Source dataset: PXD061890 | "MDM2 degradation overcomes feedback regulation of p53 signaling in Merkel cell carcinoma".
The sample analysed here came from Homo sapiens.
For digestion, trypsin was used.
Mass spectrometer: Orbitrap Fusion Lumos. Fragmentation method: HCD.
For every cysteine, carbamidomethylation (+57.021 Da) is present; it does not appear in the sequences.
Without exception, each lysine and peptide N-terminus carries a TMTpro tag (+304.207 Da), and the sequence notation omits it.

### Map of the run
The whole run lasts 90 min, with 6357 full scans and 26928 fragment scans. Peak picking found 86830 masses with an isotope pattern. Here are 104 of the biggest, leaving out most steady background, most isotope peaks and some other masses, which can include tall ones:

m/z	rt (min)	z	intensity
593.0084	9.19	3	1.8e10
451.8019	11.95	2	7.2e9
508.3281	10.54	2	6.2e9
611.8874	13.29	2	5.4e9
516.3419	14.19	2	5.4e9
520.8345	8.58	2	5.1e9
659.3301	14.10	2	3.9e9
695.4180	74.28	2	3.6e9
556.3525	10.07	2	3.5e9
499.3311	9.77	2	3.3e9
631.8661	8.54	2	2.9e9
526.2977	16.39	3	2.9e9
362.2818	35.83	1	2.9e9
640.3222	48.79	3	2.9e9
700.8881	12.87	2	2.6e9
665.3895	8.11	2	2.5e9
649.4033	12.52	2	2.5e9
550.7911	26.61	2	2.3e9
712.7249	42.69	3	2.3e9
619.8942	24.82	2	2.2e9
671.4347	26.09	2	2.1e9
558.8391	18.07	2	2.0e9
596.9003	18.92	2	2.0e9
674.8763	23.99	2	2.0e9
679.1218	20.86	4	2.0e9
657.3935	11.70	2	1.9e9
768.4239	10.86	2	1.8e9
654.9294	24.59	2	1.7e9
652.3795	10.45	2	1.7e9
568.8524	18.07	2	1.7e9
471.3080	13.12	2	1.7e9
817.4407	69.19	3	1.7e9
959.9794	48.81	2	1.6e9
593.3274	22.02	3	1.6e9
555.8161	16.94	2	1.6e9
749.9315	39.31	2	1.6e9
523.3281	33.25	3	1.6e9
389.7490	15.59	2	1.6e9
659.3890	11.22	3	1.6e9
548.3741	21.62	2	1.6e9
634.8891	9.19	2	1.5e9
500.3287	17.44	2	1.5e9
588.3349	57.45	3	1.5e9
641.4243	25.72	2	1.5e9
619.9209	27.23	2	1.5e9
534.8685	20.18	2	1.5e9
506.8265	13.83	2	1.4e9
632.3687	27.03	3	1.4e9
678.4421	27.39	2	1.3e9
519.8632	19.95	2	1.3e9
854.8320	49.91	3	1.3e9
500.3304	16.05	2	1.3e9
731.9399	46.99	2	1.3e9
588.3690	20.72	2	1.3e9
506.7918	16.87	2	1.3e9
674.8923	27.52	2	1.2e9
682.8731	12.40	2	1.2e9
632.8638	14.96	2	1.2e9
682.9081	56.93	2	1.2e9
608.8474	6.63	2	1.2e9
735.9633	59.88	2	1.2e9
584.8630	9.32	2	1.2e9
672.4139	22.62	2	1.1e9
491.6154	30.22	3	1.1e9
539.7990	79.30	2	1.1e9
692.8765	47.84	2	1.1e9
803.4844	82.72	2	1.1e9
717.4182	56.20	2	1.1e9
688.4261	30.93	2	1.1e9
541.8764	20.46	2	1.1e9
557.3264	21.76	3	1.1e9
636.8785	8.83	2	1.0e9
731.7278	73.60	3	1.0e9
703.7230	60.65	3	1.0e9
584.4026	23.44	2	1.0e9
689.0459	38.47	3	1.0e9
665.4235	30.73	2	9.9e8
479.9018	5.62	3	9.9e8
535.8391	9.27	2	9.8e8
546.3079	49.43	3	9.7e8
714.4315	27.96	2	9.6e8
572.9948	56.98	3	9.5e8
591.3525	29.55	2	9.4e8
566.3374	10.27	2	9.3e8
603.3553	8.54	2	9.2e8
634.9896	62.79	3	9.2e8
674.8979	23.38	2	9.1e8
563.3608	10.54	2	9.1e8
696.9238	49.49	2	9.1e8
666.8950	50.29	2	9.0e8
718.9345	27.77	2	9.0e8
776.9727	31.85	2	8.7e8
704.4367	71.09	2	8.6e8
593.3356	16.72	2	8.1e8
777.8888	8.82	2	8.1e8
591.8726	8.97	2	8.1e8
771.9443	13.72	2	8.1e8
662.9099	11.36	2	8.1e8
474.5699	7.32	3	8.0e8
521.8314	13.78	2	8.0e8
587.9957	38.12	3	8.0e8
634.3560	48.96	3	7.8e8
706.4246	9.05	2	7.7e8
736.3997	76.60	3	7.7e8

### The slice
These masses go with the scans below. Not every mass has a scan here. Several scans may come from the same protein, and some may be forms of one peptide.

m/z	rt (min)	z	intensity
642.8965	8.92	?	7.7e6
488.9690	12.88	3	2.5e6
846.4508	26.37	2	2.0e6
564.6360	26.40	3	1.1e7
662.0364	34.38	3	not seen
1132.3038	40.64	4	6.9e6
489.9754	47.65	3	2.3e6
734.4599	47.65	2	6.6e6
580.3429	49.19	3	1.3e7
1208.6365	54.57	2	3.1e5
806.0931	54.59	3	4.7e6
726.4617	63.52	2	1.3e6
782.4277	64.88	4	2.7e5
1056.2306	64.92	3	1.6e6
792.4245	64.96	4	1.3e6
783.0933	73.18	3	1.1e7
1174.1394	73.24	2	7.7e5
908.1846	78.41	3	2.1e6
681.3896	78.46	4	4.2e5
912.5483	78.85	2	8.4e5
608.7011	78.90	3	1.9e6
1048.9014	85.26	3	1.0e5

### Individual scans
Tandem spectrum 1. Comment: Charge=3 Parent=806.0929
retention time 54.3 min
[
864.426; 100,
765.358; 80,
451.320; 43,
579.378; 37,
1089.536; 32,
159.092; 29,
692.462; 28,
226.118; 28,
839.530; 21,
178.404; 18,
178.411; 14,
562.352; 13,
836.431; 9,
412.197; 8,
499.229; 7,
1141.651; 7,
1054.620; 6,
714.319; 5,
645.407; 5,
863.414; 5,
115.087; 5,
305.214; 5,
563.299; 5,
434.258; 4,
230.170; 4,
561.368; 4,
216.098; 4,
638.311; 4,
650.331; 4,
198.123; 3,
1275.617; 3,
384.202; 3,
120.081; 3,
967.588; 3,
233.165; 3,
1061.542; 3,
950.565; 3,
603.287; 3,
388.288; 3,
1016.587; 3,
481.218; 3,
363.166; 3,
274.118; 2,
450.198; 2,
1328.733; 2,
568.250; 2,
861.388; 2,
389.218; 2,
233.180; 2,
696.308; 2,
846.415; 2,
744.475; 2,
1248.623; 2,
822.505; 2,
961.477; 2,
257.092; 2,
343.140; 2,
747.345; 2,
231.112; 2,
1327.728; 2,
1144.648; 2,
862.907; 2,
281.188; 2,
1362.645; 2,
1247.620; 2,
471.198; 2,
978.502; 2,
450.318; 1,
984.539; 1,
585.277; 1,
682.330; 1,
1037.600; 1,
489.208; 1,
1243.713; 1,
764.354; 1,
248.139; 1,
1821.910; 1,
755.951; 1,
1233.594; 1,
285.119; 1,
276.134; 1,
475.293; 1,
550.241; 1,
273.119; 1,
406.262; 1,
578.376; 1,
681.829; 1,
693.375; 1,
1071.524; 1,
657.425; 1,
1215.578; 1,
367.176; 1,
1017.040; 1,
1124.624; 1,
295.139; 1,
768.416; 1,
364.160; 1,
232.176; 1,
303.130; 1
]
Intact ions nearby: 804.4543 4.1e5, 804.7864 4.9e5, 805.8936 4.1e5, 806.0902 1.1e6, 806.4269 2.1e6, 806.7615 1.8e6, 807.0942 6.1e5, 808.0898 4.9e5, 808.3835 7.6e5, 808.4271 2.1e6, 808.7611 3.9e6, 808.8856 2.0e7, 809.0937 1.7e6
Fragment matches: 451.32 [y1], 579.38 [y2], 692.46 [y3], 839.53 [y4], 967.59 [y5], 1054.62 [y6], 1141.65 [y7], 1327.73 [y8], 434.26 [b1], 563.30 [b2], 650.33 [b3], 765.36 [b4], 864.43 [b5], 961.48 [b6], 1089.54 [b7], 1275.62 [b8], 1362.65 [b9], 561.37 [y2-18], 562.35 [y2-17], 822.51 [y4-17], 950.57 [y5-17], 1037.60 [y6-17], 1124.62 [y7-17], 768.42 [y10-17^2+], 747.35 [b4-18], 846.42 [b5-18], 1071.52 [b7-18], 406.26 [a1], 836.43 [a5], 1061.54 [a7], 1247.62 [a8], 198.12 [internal-PQ-28], 216.10 [internal-SQ], 226.12 [internal-PQ], 248.14 [internal-QF-28], 274.12 [internal-WS], 276.13 [internal-QF], 285.12 [internal-SSQ-18], 303.13 [internal-SSQ], 363.17 [internal-SQF], 389.22 [internal-QFL], 412.20 [internal-PQW], 450.20 [internal-SSQF], 489.21 [internal-QWSS], 499.23 [internal-PQWS], 714.32 [internal-PQWSSQ], 120.08 [imm. F], 159.09 [imm. W], 305.21 [cleaved tag], 1248.62 [a8 13C], 1328.73 [y8 13C]
Sequence: EESDVPQWSSQFLQK [confident]

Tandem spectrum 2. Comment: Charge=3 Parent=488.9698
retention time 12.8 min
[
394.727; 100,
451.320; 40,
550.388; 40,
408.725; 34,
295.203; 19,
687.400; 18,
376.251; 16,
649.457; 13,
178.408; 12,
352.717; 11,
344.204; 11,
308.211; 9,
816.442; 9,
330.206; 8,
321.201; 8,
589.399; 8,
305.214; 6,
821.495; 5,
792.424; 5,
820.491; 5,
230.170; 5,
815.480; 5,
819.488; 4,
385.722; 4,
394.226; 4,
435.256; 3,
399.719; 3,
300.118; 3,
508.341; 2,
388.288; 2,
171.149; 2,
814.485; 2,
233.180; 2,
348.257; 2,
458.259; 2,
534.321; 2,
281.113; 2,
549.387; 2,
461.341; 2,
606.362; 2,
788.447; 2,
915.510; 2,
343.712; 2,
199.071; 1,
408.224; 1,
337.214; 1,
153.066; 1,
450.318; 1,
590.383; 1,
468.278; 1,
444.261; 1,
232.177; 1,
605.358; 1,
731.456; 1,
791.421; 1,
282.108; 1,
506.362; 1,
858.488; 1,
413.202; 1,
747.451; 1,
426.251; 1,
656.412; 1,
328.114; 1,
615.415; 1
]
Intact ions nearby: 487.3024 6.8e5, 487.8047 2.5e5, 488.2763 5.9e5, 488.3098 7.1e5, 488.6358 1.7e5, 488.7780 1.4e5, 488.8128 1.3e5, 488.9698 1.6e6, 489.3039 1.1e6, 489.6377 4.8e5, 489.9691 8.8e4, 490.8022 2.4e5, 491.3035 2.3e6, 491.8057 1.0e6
Fragment matches: 451.32 [y1], 550.39 [y2], 649.46 [y3], 687.40 [b4], 816.44 [b5], 915.51 [b6], 788.45 [a5], 305.21 [cleaved tag]
Sequence: DIGPEVVK [fairly confident]

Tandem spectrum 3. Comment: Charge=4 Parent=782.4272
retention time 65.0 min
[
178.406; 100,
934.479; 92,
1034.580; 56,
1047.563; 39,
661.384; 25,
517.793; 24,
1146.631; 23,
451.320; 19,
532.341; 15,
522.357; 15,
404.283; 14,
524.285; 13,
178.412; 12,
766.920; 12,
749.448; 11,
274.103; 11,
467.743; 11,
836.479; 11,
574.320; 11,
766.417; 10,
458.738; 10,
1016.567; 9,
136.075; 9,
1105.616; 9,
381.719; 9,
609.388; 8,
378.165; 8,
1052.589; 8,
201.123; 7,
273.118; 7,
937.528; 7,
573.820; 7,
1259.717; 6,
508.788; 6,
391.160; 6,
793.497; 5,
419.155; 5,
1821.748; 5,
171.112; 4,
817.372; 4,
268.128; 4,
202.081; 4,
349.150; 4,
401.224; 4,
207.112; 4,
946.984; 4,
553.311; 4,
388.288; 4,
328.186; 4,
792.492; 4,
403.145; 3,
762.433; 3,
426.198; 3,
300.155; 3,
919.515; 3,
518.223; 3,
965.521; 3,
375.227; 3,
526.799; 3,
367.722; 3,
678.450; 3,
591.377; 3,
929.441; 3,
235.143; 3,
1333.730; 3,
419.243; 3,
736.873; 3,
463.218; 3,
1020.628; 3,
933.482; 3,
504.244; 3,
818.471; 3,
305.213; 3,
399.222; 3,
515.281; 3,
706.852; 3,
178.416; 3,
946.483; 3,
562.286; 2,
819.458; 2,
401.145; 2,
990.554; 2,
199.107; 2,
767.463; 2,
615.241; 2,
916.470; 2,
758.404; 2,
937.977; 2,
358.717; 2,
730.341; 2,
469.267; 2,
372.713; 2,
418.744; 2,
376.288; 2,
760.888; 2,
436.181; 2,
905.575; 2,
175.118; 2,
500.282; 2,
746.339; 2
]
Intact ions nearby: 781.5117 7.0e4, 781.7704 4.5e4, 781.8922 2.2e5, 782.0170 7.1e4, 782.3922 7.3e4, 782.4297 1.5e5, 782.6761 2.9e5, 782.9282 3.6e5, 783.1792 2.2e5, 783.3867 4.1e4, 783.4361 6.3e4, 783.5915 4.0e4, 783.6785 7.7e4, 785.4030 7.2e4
Fragment matches: none
Sequence: not identified

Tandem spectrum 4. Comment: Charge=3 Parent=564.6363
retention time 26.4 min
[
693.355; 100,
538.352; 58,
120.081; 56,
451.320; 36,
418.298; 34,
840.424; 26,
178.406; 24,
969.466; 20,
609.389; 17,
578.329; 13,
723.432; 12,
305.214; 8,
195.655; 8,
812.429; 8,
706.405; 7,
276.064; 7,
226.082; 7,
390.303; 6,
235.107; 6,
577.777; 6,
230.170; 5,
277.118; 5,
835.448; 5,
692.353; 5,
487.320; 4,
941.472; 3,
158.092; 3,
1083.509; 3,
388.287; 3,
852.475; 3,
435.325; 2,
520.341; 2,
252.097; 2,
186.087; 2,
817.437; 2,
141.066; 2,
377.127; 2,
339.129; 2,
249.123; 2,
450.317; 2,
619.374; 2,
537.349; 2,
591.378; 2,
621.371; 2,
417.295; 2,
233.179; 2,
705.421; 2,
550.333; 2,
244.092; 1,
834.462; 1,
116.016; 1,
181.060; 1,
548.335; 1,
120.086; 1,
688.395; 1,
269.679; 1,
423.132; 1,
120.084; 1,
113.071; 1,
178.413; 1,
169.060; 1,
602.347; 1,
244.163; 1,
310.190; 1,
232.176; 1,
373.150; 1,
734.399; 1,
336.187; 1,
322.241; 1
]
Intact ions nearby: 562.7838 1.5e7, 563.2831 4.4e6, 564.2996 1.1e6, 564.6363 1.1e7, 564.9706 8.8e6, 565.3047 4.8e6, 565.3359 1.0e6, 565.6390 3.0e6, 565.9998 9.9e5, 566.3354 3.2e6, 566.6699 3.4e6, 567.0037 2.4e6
Fragment matches: 451.32 [y1], 538.35 [y2], 269.68 [y2^2+], 609.39 [y3], 723.43 [y4], 852.48 [y5], 418.30 [b1], 578.33 [b2], 693.36 [b3], 840.42 [b4], 969.47 [b5], 1083.51 [b6], 520.34 [y2-18], 591.38 [y3-18], 705.42 [y4-18], 706.41 [y4-17], 834.46 [y5-18], 835.45 [y5-17], 390.30 [a1], 550.33 [a2], 812.43 [a4], 941.47 [a5], 158.09 [internal-NA-28], 186.09 [internal-NA], 226.08 [internal-EN-18], 244.09 [internal-EN], 249.12 [internal-FE-28], 276.06 [internal-CD], 277.12 [internal-FE], 423.13 [internal-CDF], 120.08 [imm. F], 305.21 [cleaved tag]
Sequence: ICDFENASK [confident]

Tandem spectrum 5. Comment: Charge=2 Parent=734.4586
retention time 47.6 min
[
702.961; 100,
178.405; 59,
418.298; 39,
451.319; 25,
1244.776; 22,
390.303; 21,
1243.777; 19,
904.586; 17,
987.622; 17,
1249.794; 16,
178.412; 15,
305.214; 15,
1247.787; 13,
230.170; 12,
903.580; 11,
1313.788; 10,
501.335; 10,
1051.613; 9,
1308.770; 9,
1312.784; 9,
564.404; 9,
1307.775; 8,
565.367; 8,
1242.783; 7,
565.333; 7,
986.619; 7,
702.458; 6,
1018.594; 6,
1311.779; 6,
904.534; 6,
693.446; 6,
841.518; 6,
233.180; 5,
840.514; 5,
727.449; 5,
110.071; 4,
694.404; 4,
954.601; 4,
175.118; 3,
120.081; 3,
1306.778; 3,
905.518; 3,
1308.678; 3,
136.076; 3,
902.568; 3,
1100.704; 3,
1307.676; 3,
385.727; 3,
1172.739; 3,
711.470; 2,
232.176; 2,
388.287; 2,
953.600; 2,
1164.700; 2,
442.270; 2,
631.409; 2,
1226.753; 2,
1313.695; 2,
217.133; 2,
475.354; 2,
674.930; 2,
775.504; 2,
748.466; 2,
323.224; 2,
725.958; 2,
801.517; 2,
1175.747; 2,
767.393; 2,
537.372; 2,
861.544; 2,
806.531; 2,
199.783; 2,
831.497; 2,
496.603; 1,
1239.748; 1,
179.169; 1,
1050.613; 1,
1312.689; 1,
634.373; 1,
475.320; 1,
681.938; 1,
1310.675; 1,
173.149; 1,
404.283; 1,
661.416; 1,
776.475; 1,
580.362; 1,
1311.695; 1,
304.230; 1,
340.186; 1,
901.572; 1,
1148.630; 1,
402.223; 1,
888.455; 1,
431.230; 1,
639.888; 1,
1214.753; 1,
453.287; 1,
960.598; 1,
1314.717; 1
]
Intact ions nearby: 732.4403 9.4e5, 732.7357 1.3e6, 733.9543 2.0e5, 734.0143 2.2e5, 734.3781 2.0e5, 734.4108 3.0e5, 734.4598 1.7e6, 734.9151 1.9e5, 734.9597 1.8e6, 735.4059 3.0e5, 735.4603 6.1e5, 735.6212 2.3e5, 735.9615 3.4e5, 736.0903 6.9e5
Fragment matches: 451.32 [y1], 564.40 [y2], 693.45 [y3], 806.53 [y4], 903.58 [y5], 1050.61 [y6], 418.30 [b1], 565.33 [b2], 986.62 [y6-64], 501.34 [b2-64], 711.47 [b4-64], 840.51 [b5-64], 953.60 [b6-64], 390.30 [a1], 702.46 [prec-64^2+], 305.21 [cleaved tag], 841.52 [b5-64 13C]
Sequence: IM(ox)PLELK [confident]

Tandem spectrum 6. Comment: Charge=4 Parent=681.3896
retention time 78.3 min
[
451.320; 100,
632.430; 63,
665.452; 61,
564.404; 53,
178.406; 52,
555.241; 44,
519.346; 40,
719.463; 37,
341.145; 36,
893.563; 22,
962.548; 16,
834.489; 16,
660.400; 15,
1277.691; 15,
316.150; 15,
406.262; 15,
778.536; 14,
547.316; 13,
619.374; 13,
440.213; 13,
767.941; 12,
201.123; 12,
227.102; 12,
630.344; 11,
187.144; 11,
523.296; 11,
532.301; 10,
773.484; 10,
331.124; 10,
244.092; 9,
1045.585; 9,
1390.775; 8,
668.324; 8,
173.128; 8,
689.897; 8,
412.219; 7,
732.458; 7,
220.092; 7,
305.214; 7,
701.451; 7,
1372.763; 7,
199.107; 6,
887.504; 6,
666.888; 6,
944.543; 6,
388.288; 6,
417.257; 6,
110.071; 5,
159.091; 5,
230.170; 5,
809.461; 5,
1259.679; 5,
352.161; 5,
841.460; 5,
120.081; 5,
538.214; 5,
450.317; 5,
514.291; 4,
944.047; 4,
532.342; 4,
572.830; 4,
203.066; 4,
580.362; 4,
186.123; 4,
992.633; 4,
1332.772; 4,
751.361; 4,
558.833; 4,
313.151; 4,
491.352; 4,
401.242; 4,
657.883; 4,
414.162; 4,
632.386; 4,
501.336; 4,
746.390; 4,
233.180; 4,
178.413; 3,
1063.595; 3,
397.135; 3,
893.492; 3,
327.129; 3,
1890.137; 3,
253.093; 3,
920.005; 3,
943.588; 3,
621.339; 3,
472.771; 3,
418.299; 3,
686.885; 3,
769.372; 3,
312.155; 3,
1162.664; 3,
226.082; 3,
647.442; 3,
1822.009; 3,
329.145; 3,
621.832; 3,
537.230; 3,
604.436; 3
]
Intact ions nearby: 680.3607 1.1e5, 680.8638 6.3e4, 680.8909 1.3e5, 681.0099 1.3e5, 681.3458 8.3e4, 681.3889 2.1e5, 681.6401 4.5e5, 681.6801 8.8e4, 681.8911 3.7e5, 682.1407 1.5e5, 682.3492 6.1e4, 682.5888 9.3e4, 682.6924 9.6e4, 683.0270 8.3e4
Fragment matches: 451.32 [y1], 564.40 [y2], 665.45 [y3], 778.54 [y4], 893.56 [y5], 992.63 [y6], 1332.77 [y9], 666.89 [y9^2+], 406.26 [b1], 519.35 [b2], 632.43 [b3], 719.46 [b4], 834.49 [b5], 962.55 [b6], 1063.60 [b7], 1162.66 [b8], 1277.69 [b9], 1390.78 [b10], 647.44 [y3-18], 657.88 [y9-18^2+], 501.34 [b2-18], 701.45 [b4-18], 944.54 [b6-18], 1045.59 [b7-18], 1259.68 [b9-18], 1372.76 [b10-18], 491.35 [a2], 604.44 [a3], 173.13 [internal-LS-28], 199.11 [internal-PE-28], 201.12 [internal-LS], 203.07 [internal-SN(deam)], 227.10 [internal-PE], 244.09 [internal-N(deam)Q], 316.15 [internal-LSN(deam)], 329.15 [internal-NVD], 331.12 [internal-SN(deam)Q], 341.15 [internal-PEN], 440.21 [internal-PENV], 555.24 [internal-PENVD], 668.32 [internal-PENVDI], 305.21 [cleaved tag]
Sequence: TILSN(deam)QTVDIPENVDITLK [fairly confident]

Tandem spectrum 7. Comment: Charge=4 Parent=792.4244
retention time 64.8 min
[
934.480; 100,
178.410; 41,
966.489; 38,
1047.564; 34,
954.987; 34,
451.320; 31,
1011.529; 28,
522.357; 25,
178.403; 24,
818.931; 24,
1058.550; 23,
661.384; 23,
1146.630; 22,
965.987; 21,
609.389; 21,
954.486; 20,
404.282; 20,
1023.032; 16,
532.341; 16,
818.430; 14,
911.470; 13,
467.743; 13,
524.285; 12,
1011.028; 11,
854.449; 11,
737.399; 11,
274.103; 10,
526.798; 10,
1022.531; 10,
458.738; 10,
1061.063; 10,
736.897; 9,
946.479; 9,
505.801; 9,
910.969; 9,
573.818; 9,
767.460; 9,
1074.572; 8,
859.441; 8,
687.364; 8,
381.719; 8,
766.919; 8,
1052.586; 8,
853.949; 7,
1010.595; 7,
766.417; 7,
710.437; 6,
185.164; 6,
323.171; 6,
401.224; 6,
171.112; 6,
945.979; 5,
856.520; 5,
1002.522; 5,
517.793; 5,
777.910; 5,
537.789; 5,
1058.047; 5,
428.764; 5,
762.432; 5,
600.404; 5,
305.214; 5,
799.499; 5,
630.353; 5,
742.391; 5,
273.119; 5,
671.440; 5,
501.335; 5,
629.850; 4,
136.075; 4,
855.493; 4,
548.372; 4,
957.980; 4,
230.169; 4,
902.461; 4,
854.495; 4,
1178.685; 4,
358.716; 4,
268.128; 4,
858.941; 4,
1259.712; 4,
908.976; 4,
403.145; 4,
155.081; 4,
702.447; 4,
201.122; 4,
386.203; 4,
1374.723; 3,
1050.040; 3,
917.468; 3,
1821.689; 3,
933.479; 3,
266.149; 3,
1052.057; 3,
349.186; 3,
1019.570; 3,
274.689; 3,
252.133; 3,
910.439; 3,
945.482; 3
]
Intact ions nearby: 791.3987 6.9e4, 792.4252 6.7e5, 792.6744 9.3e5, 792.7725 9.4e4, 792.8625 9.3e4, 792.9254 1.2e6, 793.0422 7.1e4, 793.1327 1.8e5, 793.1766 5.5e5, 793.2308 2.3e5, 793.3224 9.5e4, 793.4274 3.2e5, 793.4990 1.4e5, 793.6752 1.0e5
Fragment matches: 451.32 [y1], 522.36 [y2], 609.39 [y3], 710.44 [y4], 767.46 [y5], 854.50 [y6], 1052.59 [y8], 526.80 [y8^2+], 687.36 [y11^2+], 736.90 [y12^2+], 818.43 [y13^2+], 853.95 [y14^2+], 910.97 [y15^2+], 954.49 [y16^2+], 1011.03 [y17^2+], 404.28 [b1], 532.34 [b2], 661.38 [b3], 762.43 [b4], 934.48 [b6], 1047.56 [b7], 1146.63 [b8], 1259.71 [b9], 517.79 [y8-18^2+], 902.46 [y15-17^2+], 945.48 [y16-18^2+], 945.98 [y16-17^2+], 1002.52 [y17-17^2+], 1052.06 [y18-17^2+], 1019.57 [a7], 201.12 [internal-IS], 273.12 [internal-SNA], 274.10 [internal-TGD], 386.20 [internal-ISNA], 403.15 [internal-ETGD], 136.08 [imm. Y], 305.21 [cleaved tag], 737.40 [y12^2+ 13C], 818.93 [y13^2+ 13C], 854.45 [y14^2+ 13C], 855.49 [y6 13C], 911.47 [y15^2+ 13C], 946.48 [y16-17^2+ 13C], 954.99 [y16^2+ 13C]
Sequence: VQETGDIVISNAYVDLAPTSGTSAK with a sodium ion in place of a proton (+21.982 Da); the site is not settled [fairly confident]

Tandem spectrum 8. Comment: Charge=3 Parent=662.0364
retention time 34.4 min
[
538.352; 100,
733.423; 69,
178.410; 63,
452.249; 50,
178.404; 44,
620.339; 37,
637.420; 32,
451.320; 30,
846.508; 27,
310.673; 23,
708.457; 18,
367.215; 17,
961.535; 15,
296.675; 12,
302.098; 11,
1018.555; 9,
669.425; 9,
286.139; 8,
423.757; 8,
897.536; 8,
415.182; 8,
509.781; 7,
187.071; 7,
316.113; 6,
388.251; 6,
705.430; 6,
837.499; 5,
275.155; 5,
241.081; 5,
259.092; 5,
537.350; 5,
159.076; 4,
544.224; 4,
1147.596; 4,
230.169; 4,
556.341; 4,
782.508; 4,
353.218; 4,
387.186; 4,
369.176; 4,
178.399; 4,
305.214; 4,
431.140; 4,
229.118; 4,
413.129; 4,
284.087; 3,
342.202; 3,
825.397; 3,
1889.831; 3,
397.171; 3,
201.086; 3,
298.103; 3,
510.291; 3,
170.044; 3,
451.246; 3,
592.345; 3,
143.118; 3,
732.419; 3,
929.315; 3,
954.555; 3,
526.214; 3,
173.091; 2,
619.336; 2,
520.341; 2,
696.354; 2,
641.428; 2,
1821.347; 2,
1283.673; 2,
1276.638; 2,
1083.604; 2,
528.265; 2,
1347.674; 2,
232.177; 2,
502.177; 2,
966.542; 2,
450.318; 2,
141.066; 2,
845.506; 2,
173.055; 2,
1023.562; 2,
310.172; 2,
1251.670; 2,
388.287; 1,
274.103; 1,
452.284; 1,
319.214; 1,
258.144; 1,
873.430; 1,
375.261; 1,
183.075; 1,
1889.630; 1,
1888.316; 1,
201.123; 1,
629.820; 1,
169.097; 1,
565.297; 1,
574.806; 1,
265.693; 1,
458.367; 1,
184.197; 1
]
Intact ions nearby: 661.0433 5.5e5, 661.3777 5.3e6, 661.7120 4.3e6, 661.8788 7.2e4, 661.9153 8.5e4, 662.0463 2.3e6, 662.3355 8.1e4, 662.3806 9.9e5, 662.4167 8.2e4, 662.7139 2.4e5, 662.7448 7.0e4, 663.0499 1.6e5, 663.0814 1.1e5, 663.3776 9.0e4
Fragment matches: 451.32 [y1], 538.35 [y2], 637.42 [y3], 319.21 [y3^2+], 708.46 [y4], 837.50 [y5], 966.54 [y6], 1023.56 [y7], 1251.67 [y9], 452.25 [b1], 620.34 [b3], 733.42 [b4], 846.51 [b5], 961.54 [b6], 1018.56 [b7], 1147.60 [b8], 1276.64 [b9], 1347.67 [b10], 520.34 [y2-18], 556.34 [b3-64], 669.43 [b4-64], 782.51 [b5-64], 897.54 [b6-64], 954.56 [b7-64], 1083.60 [b8-64], 1283.67 [b10-64], 592.35 [a3], 705.43 [a4], 159.08 [internal-GE-28], 169.10 [internal-PA], 173.06 [internal-DG], 173.09 [internal-EA-28], 183.08 [internal-EA-18], 187.07 [internal-GE], 201.09 [internal-EA], 201.12 [internal-LD-28], 229.12 [internal-LD], 241.08 [internal-EE-18], 258.14 [internal-AVS], 259.09 [internal-EE], 284.09 [internal-DGE-18], 286.14 [internal-LDG], 298.10 [internal-GEE-18], 302.10 [internal-DGE], 316.11 [internal-GEE], 342.20 [internal-ILD], 387.19 [internal-EAVS], 415.18 [internal-LDGE], 431.14 [internal-DGEE], 510.29 [internal-PAILD], 305.21 [cleaved tag]
Sequence: M(ox)PAILDGEEAVSK [confident]

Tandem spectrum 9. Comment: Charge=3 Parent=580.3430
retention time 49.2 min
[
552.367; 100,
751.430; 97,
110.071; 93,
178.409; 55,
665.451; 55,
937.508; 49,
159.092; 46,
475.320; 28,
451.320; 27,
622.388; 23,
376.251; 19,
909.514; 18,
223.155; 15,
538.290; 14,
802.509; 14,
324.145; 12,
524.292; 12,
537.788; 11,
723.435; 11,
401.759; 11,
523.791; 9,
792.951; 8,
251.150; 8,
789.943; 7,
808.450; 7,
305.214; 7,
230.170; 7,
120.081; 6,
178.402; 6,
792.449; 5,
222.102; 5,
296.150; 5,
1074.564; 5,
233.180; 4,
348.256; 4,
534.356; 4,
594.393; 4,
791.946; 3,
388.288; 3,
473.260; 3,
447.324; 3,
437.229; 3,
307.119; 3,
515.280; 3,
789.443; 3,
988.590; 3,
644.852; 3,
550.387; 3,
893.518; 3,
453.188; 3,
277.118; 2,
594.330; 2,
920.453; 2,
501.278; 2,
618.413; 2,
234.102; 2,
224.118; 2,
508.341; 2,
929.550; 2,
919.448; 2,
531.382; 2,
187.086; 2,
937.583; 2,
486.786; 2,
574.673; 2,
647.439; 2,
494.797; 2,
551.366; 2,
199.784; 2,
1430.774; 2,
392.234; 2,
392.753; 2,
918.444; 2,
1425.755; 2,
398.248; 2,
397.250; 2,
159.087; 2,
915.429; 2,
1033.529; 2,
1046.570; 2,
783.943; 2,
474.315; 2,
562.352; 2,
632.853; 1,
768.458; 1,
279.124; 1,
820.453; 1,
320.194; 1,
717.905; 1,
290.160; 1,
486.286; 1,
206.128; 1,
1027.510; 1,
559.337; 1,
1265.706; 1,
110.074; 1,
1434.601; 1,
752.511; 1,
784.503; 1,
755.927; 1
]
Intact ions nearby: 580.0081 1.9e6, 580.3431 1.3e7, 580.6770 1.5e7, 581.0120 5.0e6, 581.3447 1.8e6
Fragment matches: 451.32 [y1], 552.37 [y2], 665.45 [y3], 802.51 [y4], 401.76 [y4^2+], 988.59 [y5], 494.80 [y5^2+], 632.85 [y7^2+], 376.25 [b1], 475.32 [b2], 622.39 [b3], 751.43 [b4], 937.51 [b5], 1074.56 [b6], 537.79 [b6^2+], 594.33 [b7^2+], 644.85 [b8^2+], 534.36 [y2-18], 647.44 [y3-18], 784.50 [y4-18], 392.75 [y4-18^2+], 486.29 [y5-17^2+], 348.26 [a1], 447.32 [a2], 594.39 [a3], 723.44 [a4], 909.51 [a5], 1046.57 [a6], 223.16 [internal-HI-28], 251.15 [internal-HI], 277.12 [internal-FE], 296.15 [internal-WH-28], 324.15 [internal-WH], 437.23 [internal-WHI], 453.19 [internal-EWH], 110.07 [imm. H], 120.08 [imm. F], 159.09 [imm. W], 305.21 [cleaved tag], 538.29 [b6^2+ 13C]
Sequence: AVFEWHITK [confident]

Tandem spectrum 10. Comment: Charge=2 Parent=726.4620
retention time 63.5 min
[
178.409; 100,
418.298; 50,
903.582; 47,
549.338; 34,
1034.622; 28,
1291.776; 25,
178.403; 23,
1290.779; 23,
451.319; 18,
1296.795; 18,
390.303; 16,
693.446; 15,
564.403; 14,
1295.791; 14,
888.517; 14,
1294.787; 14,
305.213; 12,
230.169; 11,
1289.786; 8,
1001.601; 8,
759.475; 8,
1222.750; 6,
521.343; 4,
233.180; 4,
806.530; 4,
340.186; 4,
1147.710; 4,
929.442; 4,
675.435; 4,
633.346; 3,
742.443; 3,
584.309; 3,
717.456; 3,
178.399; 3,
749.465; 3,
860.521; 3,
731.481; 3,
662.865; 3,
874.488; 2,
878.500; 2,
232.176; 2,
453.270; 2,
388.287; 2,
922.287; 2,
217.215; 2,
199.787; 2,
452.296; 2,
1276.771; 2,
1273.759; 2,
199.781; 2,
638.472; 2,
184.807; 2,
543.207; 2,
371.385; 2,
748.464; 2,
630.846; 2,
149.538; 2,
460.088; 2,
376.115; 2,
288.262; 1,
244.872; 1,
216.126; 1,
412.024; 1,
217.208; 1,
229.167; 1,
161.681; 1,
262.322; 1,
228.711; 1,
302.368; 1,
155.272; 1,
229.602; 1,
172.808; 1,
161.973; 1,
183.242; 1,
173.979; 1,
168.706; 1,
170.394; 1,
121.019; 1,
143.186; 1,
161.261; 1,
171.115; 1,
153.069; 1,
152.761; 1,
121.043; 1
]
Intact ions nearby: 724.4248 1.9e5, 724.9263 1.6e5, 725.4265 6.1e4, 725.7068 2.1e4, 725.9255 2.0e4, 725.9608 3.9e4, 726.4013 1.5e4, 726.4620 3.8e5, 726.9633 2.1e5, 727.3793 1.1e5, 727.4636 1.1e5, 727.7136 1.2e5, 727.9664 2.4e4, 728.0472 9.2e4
Against scan 5, this peptide measures about 15.99 Da lighter. Recurring here: that scan's b1, y1, y2, y3, y4 and y5. Moved by the same mass: scan 5's b2 to 549.34, y6 to 1034.62.
Fragment matches: 451.32 [y1], 564.40 [y2], 693.45 [y3], 806.53 [y4], 903.58 [y5], 452.30 [y5^2+], 1034.62 [y6], 418.30 [b1], 549.34 [b2], 759.48 [b4], 888.52 [b5], 1001.60 [b6], 675.44 [y3-18], 390.30 [a1], 521.34 [a2], 731.48 [a4], 860.52 [a5], 717.46 [prec-18^2+], 340.19 [internal-PLE], 453.27 [internal-PLEL], 305.21 [cleaved tag]
Sequence: IMPLELK [confident]

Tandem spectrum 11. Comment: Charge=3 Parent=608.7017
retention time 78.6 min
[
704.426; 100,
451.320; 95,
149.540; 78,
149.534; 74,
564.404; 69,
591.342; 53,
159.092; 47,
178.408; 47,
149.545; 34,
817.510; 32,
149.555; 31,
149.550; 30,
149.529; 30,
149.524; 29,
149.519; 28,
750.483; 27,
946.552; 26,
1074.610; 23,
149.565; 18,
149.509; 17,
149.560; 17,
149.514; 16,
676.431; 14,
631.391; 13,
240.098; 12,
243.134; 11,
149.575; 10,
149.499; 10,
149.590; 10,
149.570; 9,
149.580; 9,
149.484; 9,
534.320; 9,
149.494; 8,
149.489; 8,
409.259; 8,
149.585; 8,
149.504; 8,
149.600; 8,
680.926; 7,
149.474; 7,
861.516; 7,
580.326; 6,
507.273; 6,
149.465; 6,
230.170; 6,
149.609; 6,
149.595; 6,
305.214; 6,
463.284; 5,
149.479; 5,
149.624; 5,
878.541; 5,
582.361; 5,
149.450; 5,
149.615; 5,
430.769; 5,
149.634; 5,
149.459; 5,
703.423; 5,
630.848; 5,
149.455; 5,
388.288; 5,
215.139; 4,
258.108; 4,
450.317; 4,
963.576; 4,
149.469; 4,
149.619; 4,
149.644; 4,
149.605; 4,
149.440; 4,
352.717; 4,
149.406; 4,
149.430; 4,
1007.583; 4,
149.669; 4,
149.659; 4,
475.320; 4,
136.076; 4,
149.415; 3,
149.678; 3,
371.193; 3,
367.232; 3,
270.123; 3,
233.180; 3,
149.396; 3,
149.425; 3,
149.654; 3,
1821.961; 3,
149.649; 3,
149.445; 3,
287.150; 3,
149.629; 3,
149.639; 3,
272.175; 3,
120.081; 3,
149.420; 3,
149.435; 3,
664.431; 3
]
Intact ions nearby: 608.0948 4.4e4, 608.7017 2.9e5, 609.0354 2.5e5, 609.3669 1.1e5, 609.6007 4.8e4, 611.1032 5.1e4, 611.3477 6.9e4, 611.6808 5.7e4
Fragment matches: 451.32 [y1], 564.40 [y2], 750.48 [y3], 878.54 [y4], 1007.58 [y5], 463.28 [b2], 534.32 [b3], 591.34 [b4], 704.43 [b5], 817.51 [b6], 946.55 [b7], 1074.61 [b8], 367.23 [y3-17^2+], 861.52 [y4-17], 676.43 [a5], 371.19 [internal-LEQ], 159.09 [imm. W], 305.21 [cleaved tag]
Sequence: GTAGLLEQWLK [confident]

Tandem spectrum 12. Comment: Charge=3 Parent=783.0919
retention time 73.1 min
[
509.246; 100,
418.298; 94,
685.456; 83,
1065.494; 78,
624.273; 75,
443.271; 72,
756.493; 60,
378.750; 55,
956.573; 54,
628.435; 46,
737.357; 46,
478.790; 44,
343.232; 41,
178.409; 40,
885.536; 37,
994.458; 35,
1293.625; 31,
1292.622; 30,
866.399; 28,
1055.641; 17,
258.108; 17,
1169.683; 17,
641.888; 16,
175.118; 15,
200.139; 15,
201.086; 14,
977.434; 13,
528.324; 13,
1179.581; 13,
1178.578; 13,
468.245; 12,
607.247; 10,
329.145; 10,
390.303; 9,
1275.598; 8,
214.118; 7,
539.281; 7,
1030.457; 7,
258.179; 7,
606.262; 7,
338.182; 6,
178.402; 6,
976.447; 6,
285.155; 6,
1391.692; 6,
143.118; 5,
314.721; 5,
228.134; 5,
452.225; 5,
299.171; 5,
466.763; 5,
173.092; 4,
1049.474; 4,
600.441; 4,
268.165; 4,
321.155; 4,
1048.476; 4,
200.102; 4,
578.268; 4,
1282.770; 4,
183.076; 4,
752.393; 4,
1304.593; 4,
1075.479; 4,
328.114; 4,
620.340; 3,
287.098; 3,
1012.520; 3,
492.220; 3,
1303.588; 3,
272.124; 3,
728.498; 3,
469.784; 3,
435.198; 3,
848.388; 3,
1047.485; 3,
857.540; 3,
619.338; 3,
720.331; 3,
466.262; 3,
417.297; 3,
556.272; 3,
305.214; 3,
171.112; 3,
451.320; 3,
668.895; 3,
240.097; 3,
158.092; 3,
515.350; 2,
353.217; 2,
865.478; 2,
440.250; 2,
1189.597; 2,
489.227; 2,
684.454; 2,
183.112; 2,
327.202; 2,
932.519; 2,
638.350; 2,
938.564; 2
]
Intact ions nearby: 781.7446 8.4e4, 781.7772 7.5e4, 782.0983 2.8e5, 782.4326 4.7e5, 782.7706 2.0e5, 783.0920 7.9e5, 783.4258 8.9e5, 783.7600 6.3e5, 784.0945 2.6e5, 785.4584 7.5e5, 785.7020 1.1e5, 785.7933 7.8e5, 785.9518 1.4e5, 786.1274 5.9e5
Fragment matches: 175.12 [y1], 338.18 [y2], 452.23 [y3], 509.25 [y4], 624.27 [y5], 737.36 [y6], 866.40 [y7], 994.46 [y8], 1065.49 [y9], 1178.58 [y10], 1292.62 [y11], 1391.69 [y12], 418.30 [b1], 515.35 [b2], 628.44 [b3], 685.46 [b4], 756.49 [b5], 885.54 [b6], 956.57 [b7], 1055.64 [b8], 1169.68 [b9], 1282.77 [b10], 158.09 [y1-17], 321.16 [y2-17], 435.20 [y3-17], 492.22 [y4-17], 607.25 [y5-17], 720.33 [y6-17], 848.39 [y7-18], 976.45 [y8-18], 977.43 [y8-17], 1047.49 [y9-18], 1048.48 [y9-17], 1275.60 [y11-17], 938.56 [b7-18], 390.30 [a1], 600.44 [a3], 728.50 [a5], 857.54 [a6], 143.12 [internal-LG-28], 171.11 [internal-LG], 173.09 [internal-AE-28], 183.08 [internal-AE-18], 200.10 [internal-AQ], 200.14 [internal-NI-28], 201.09 [internal-AE], 214.12 [internal-VN], 228.13 [internal-NI], 240.10 [internal-QE-18], 258.11 [internal-QE], 268.17 [internal-PLG], 272.12 [internal-AEA], 285.16 [internal-AVN], 287.10 [internal-N(deam)GN], 299.17 [internal-NIA], 327.20 [internal-VNI], 329.15 [internal-AQE], 468.25 [internal-PLGAE], 539.28 [internal-PLGAEA], 305.21 [cleaved tag], 1049.47 [y9-17 13C], 1179.58 [y10 13C], 1293.63 [y11 13C]
Sequence: LPLGAEAVNIAQEIN(deam)GNYR [confident]

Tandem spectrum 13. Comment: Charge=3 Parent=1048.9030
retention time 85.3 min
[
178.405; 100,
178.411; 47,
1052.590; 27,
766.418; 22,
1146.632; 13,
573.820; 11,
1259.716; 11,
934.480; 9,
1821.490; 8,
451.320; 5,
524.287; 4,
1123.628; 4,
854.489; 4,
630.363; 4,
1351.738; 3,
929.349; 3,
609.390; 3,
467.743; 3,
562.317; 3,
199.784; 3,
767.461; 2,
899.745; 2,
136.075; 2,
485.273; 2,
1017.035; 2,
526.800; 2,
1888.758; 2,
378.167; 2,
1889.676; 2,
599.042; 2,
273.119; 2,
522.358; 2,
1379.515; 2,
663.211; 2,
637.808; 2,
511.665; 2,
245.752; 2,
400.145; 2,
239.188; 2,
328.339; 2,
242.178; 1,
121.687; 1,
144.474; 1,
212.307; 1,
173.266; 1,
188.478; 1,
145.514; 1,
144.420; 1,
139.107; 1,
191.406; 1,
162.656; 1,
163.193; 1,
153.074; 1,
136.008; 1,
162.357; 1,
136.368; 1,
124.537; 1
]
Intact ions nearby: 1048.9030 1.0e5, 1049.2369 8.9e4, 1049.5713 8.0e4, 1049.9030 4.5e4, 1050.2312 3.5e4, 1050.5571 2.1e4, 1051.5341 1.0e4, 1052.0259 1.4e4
Compared with scan 7, this peptide measures about 21.98 Da lighter. Shared peaks include scan 7's b9, y1, y2, y3, y5, y6, y8 and y8^2+.
Fragment matches: 451.32 [y1], 522.36 [y2], 609.39 [y3], 767.46 [y5], 854.49 [y6], 1052.59 [y8], 526.80 [y8^2+], 1123.63 [y9], 562.32 [y9^2+], 1351.74 [y11], 934.48 [b6], 1146.63 [b8], 1259.72 [b9], 273.12 [internal-SNA], 378.17 [internal-YVD], 136.08 [imm. Y]
Sequence: VQETGDIVISNAYVDLAPTSGTSAK [fairly confident]

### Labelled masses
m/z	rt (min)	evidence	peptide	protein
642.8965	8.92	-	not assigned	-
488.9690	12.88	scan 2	DIGPEVVK	HSD17B4
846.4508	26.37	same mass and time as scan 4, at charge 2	ICDFENASK	HSD17B4
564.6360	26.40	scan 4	ICDFENASK	HSD17B4
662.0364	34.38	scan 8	M(ox)PAILDGEEAVSK	HMCES
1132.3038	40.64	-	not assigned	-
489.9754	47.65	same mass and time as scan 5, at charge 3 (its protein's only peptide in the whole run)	IM(ox)PLELK	DNA2 (rests on one peptide)
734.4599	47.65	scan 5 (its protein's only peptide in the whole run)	IM(ox)PLELK	DNA2 (rests on one peptide)
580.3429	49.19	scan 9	AVFEWHITK	HSD17B4
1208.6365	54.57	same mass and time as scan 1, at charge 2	EESDVPQWSSQFLQK	HMCES
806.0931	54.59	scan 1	EESDVPQWSSQFLQK	HMCES
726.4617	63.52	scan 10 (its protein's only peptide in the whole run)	IMPLELK	DNA2 (rests on one peptide)
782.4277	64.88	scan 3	not assigned	-
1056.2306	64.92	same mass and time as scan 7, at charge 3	VQETGDIVISNAYVDLAPTSGTSAK with a sodium ion in place of a proton (+21.982 Da); the site is not settled	HSD17B4
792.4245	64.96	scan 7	VQETGDIVISNAYVDLAPTSGTSAK + a sodium ion in place of a proton (+21.982 Da) (site open)	HSD17B4
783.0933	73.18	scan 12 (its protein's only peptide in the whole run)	LPLGAEAVNIAQEIN(deam)GNYR	ISLR2 (rests on one peptide)
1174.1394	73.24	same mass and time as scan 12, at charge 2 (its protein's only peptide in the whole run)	LPLGAEAVNIAQEIN(deam)GNYR	ISLR2 (rests on one peptide)
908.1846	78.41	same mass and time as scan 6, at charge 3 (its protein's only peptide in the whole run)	TILSN(deam)QTVDIPENVDITLK	RPL9 (rests on one peptide)
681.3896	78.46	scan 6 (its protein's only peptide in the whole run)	TILSN(deam)QTVDIPENVDITLK	RPL9 (rests on one peptide)
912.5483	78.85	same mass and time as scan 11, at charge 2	GTAGLLEQWLK	HMCES
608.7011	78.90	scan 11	GTAGLLEQWLK	HMCES
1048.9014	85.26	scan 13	VQETGDIVISNAYVDLAPTSGTSAK	HSD17B4

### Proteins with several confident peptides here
- Scans 1, 8 and 11: 3 peptides of Abasic site processing protein HMCES (HMCES, Q96FZ2). These scans cover residues 213-225, 307-321 and 329-339 of its 354 residues.
- Scans 2, 4, 7, 9 and 13: 4 peptides of Peroxisomal multifunctional enzyme type 2 (HSD17B4, P51659). These scans cover residues 276-284, 590-614, 637-644 and 648-656 of its 736 residues.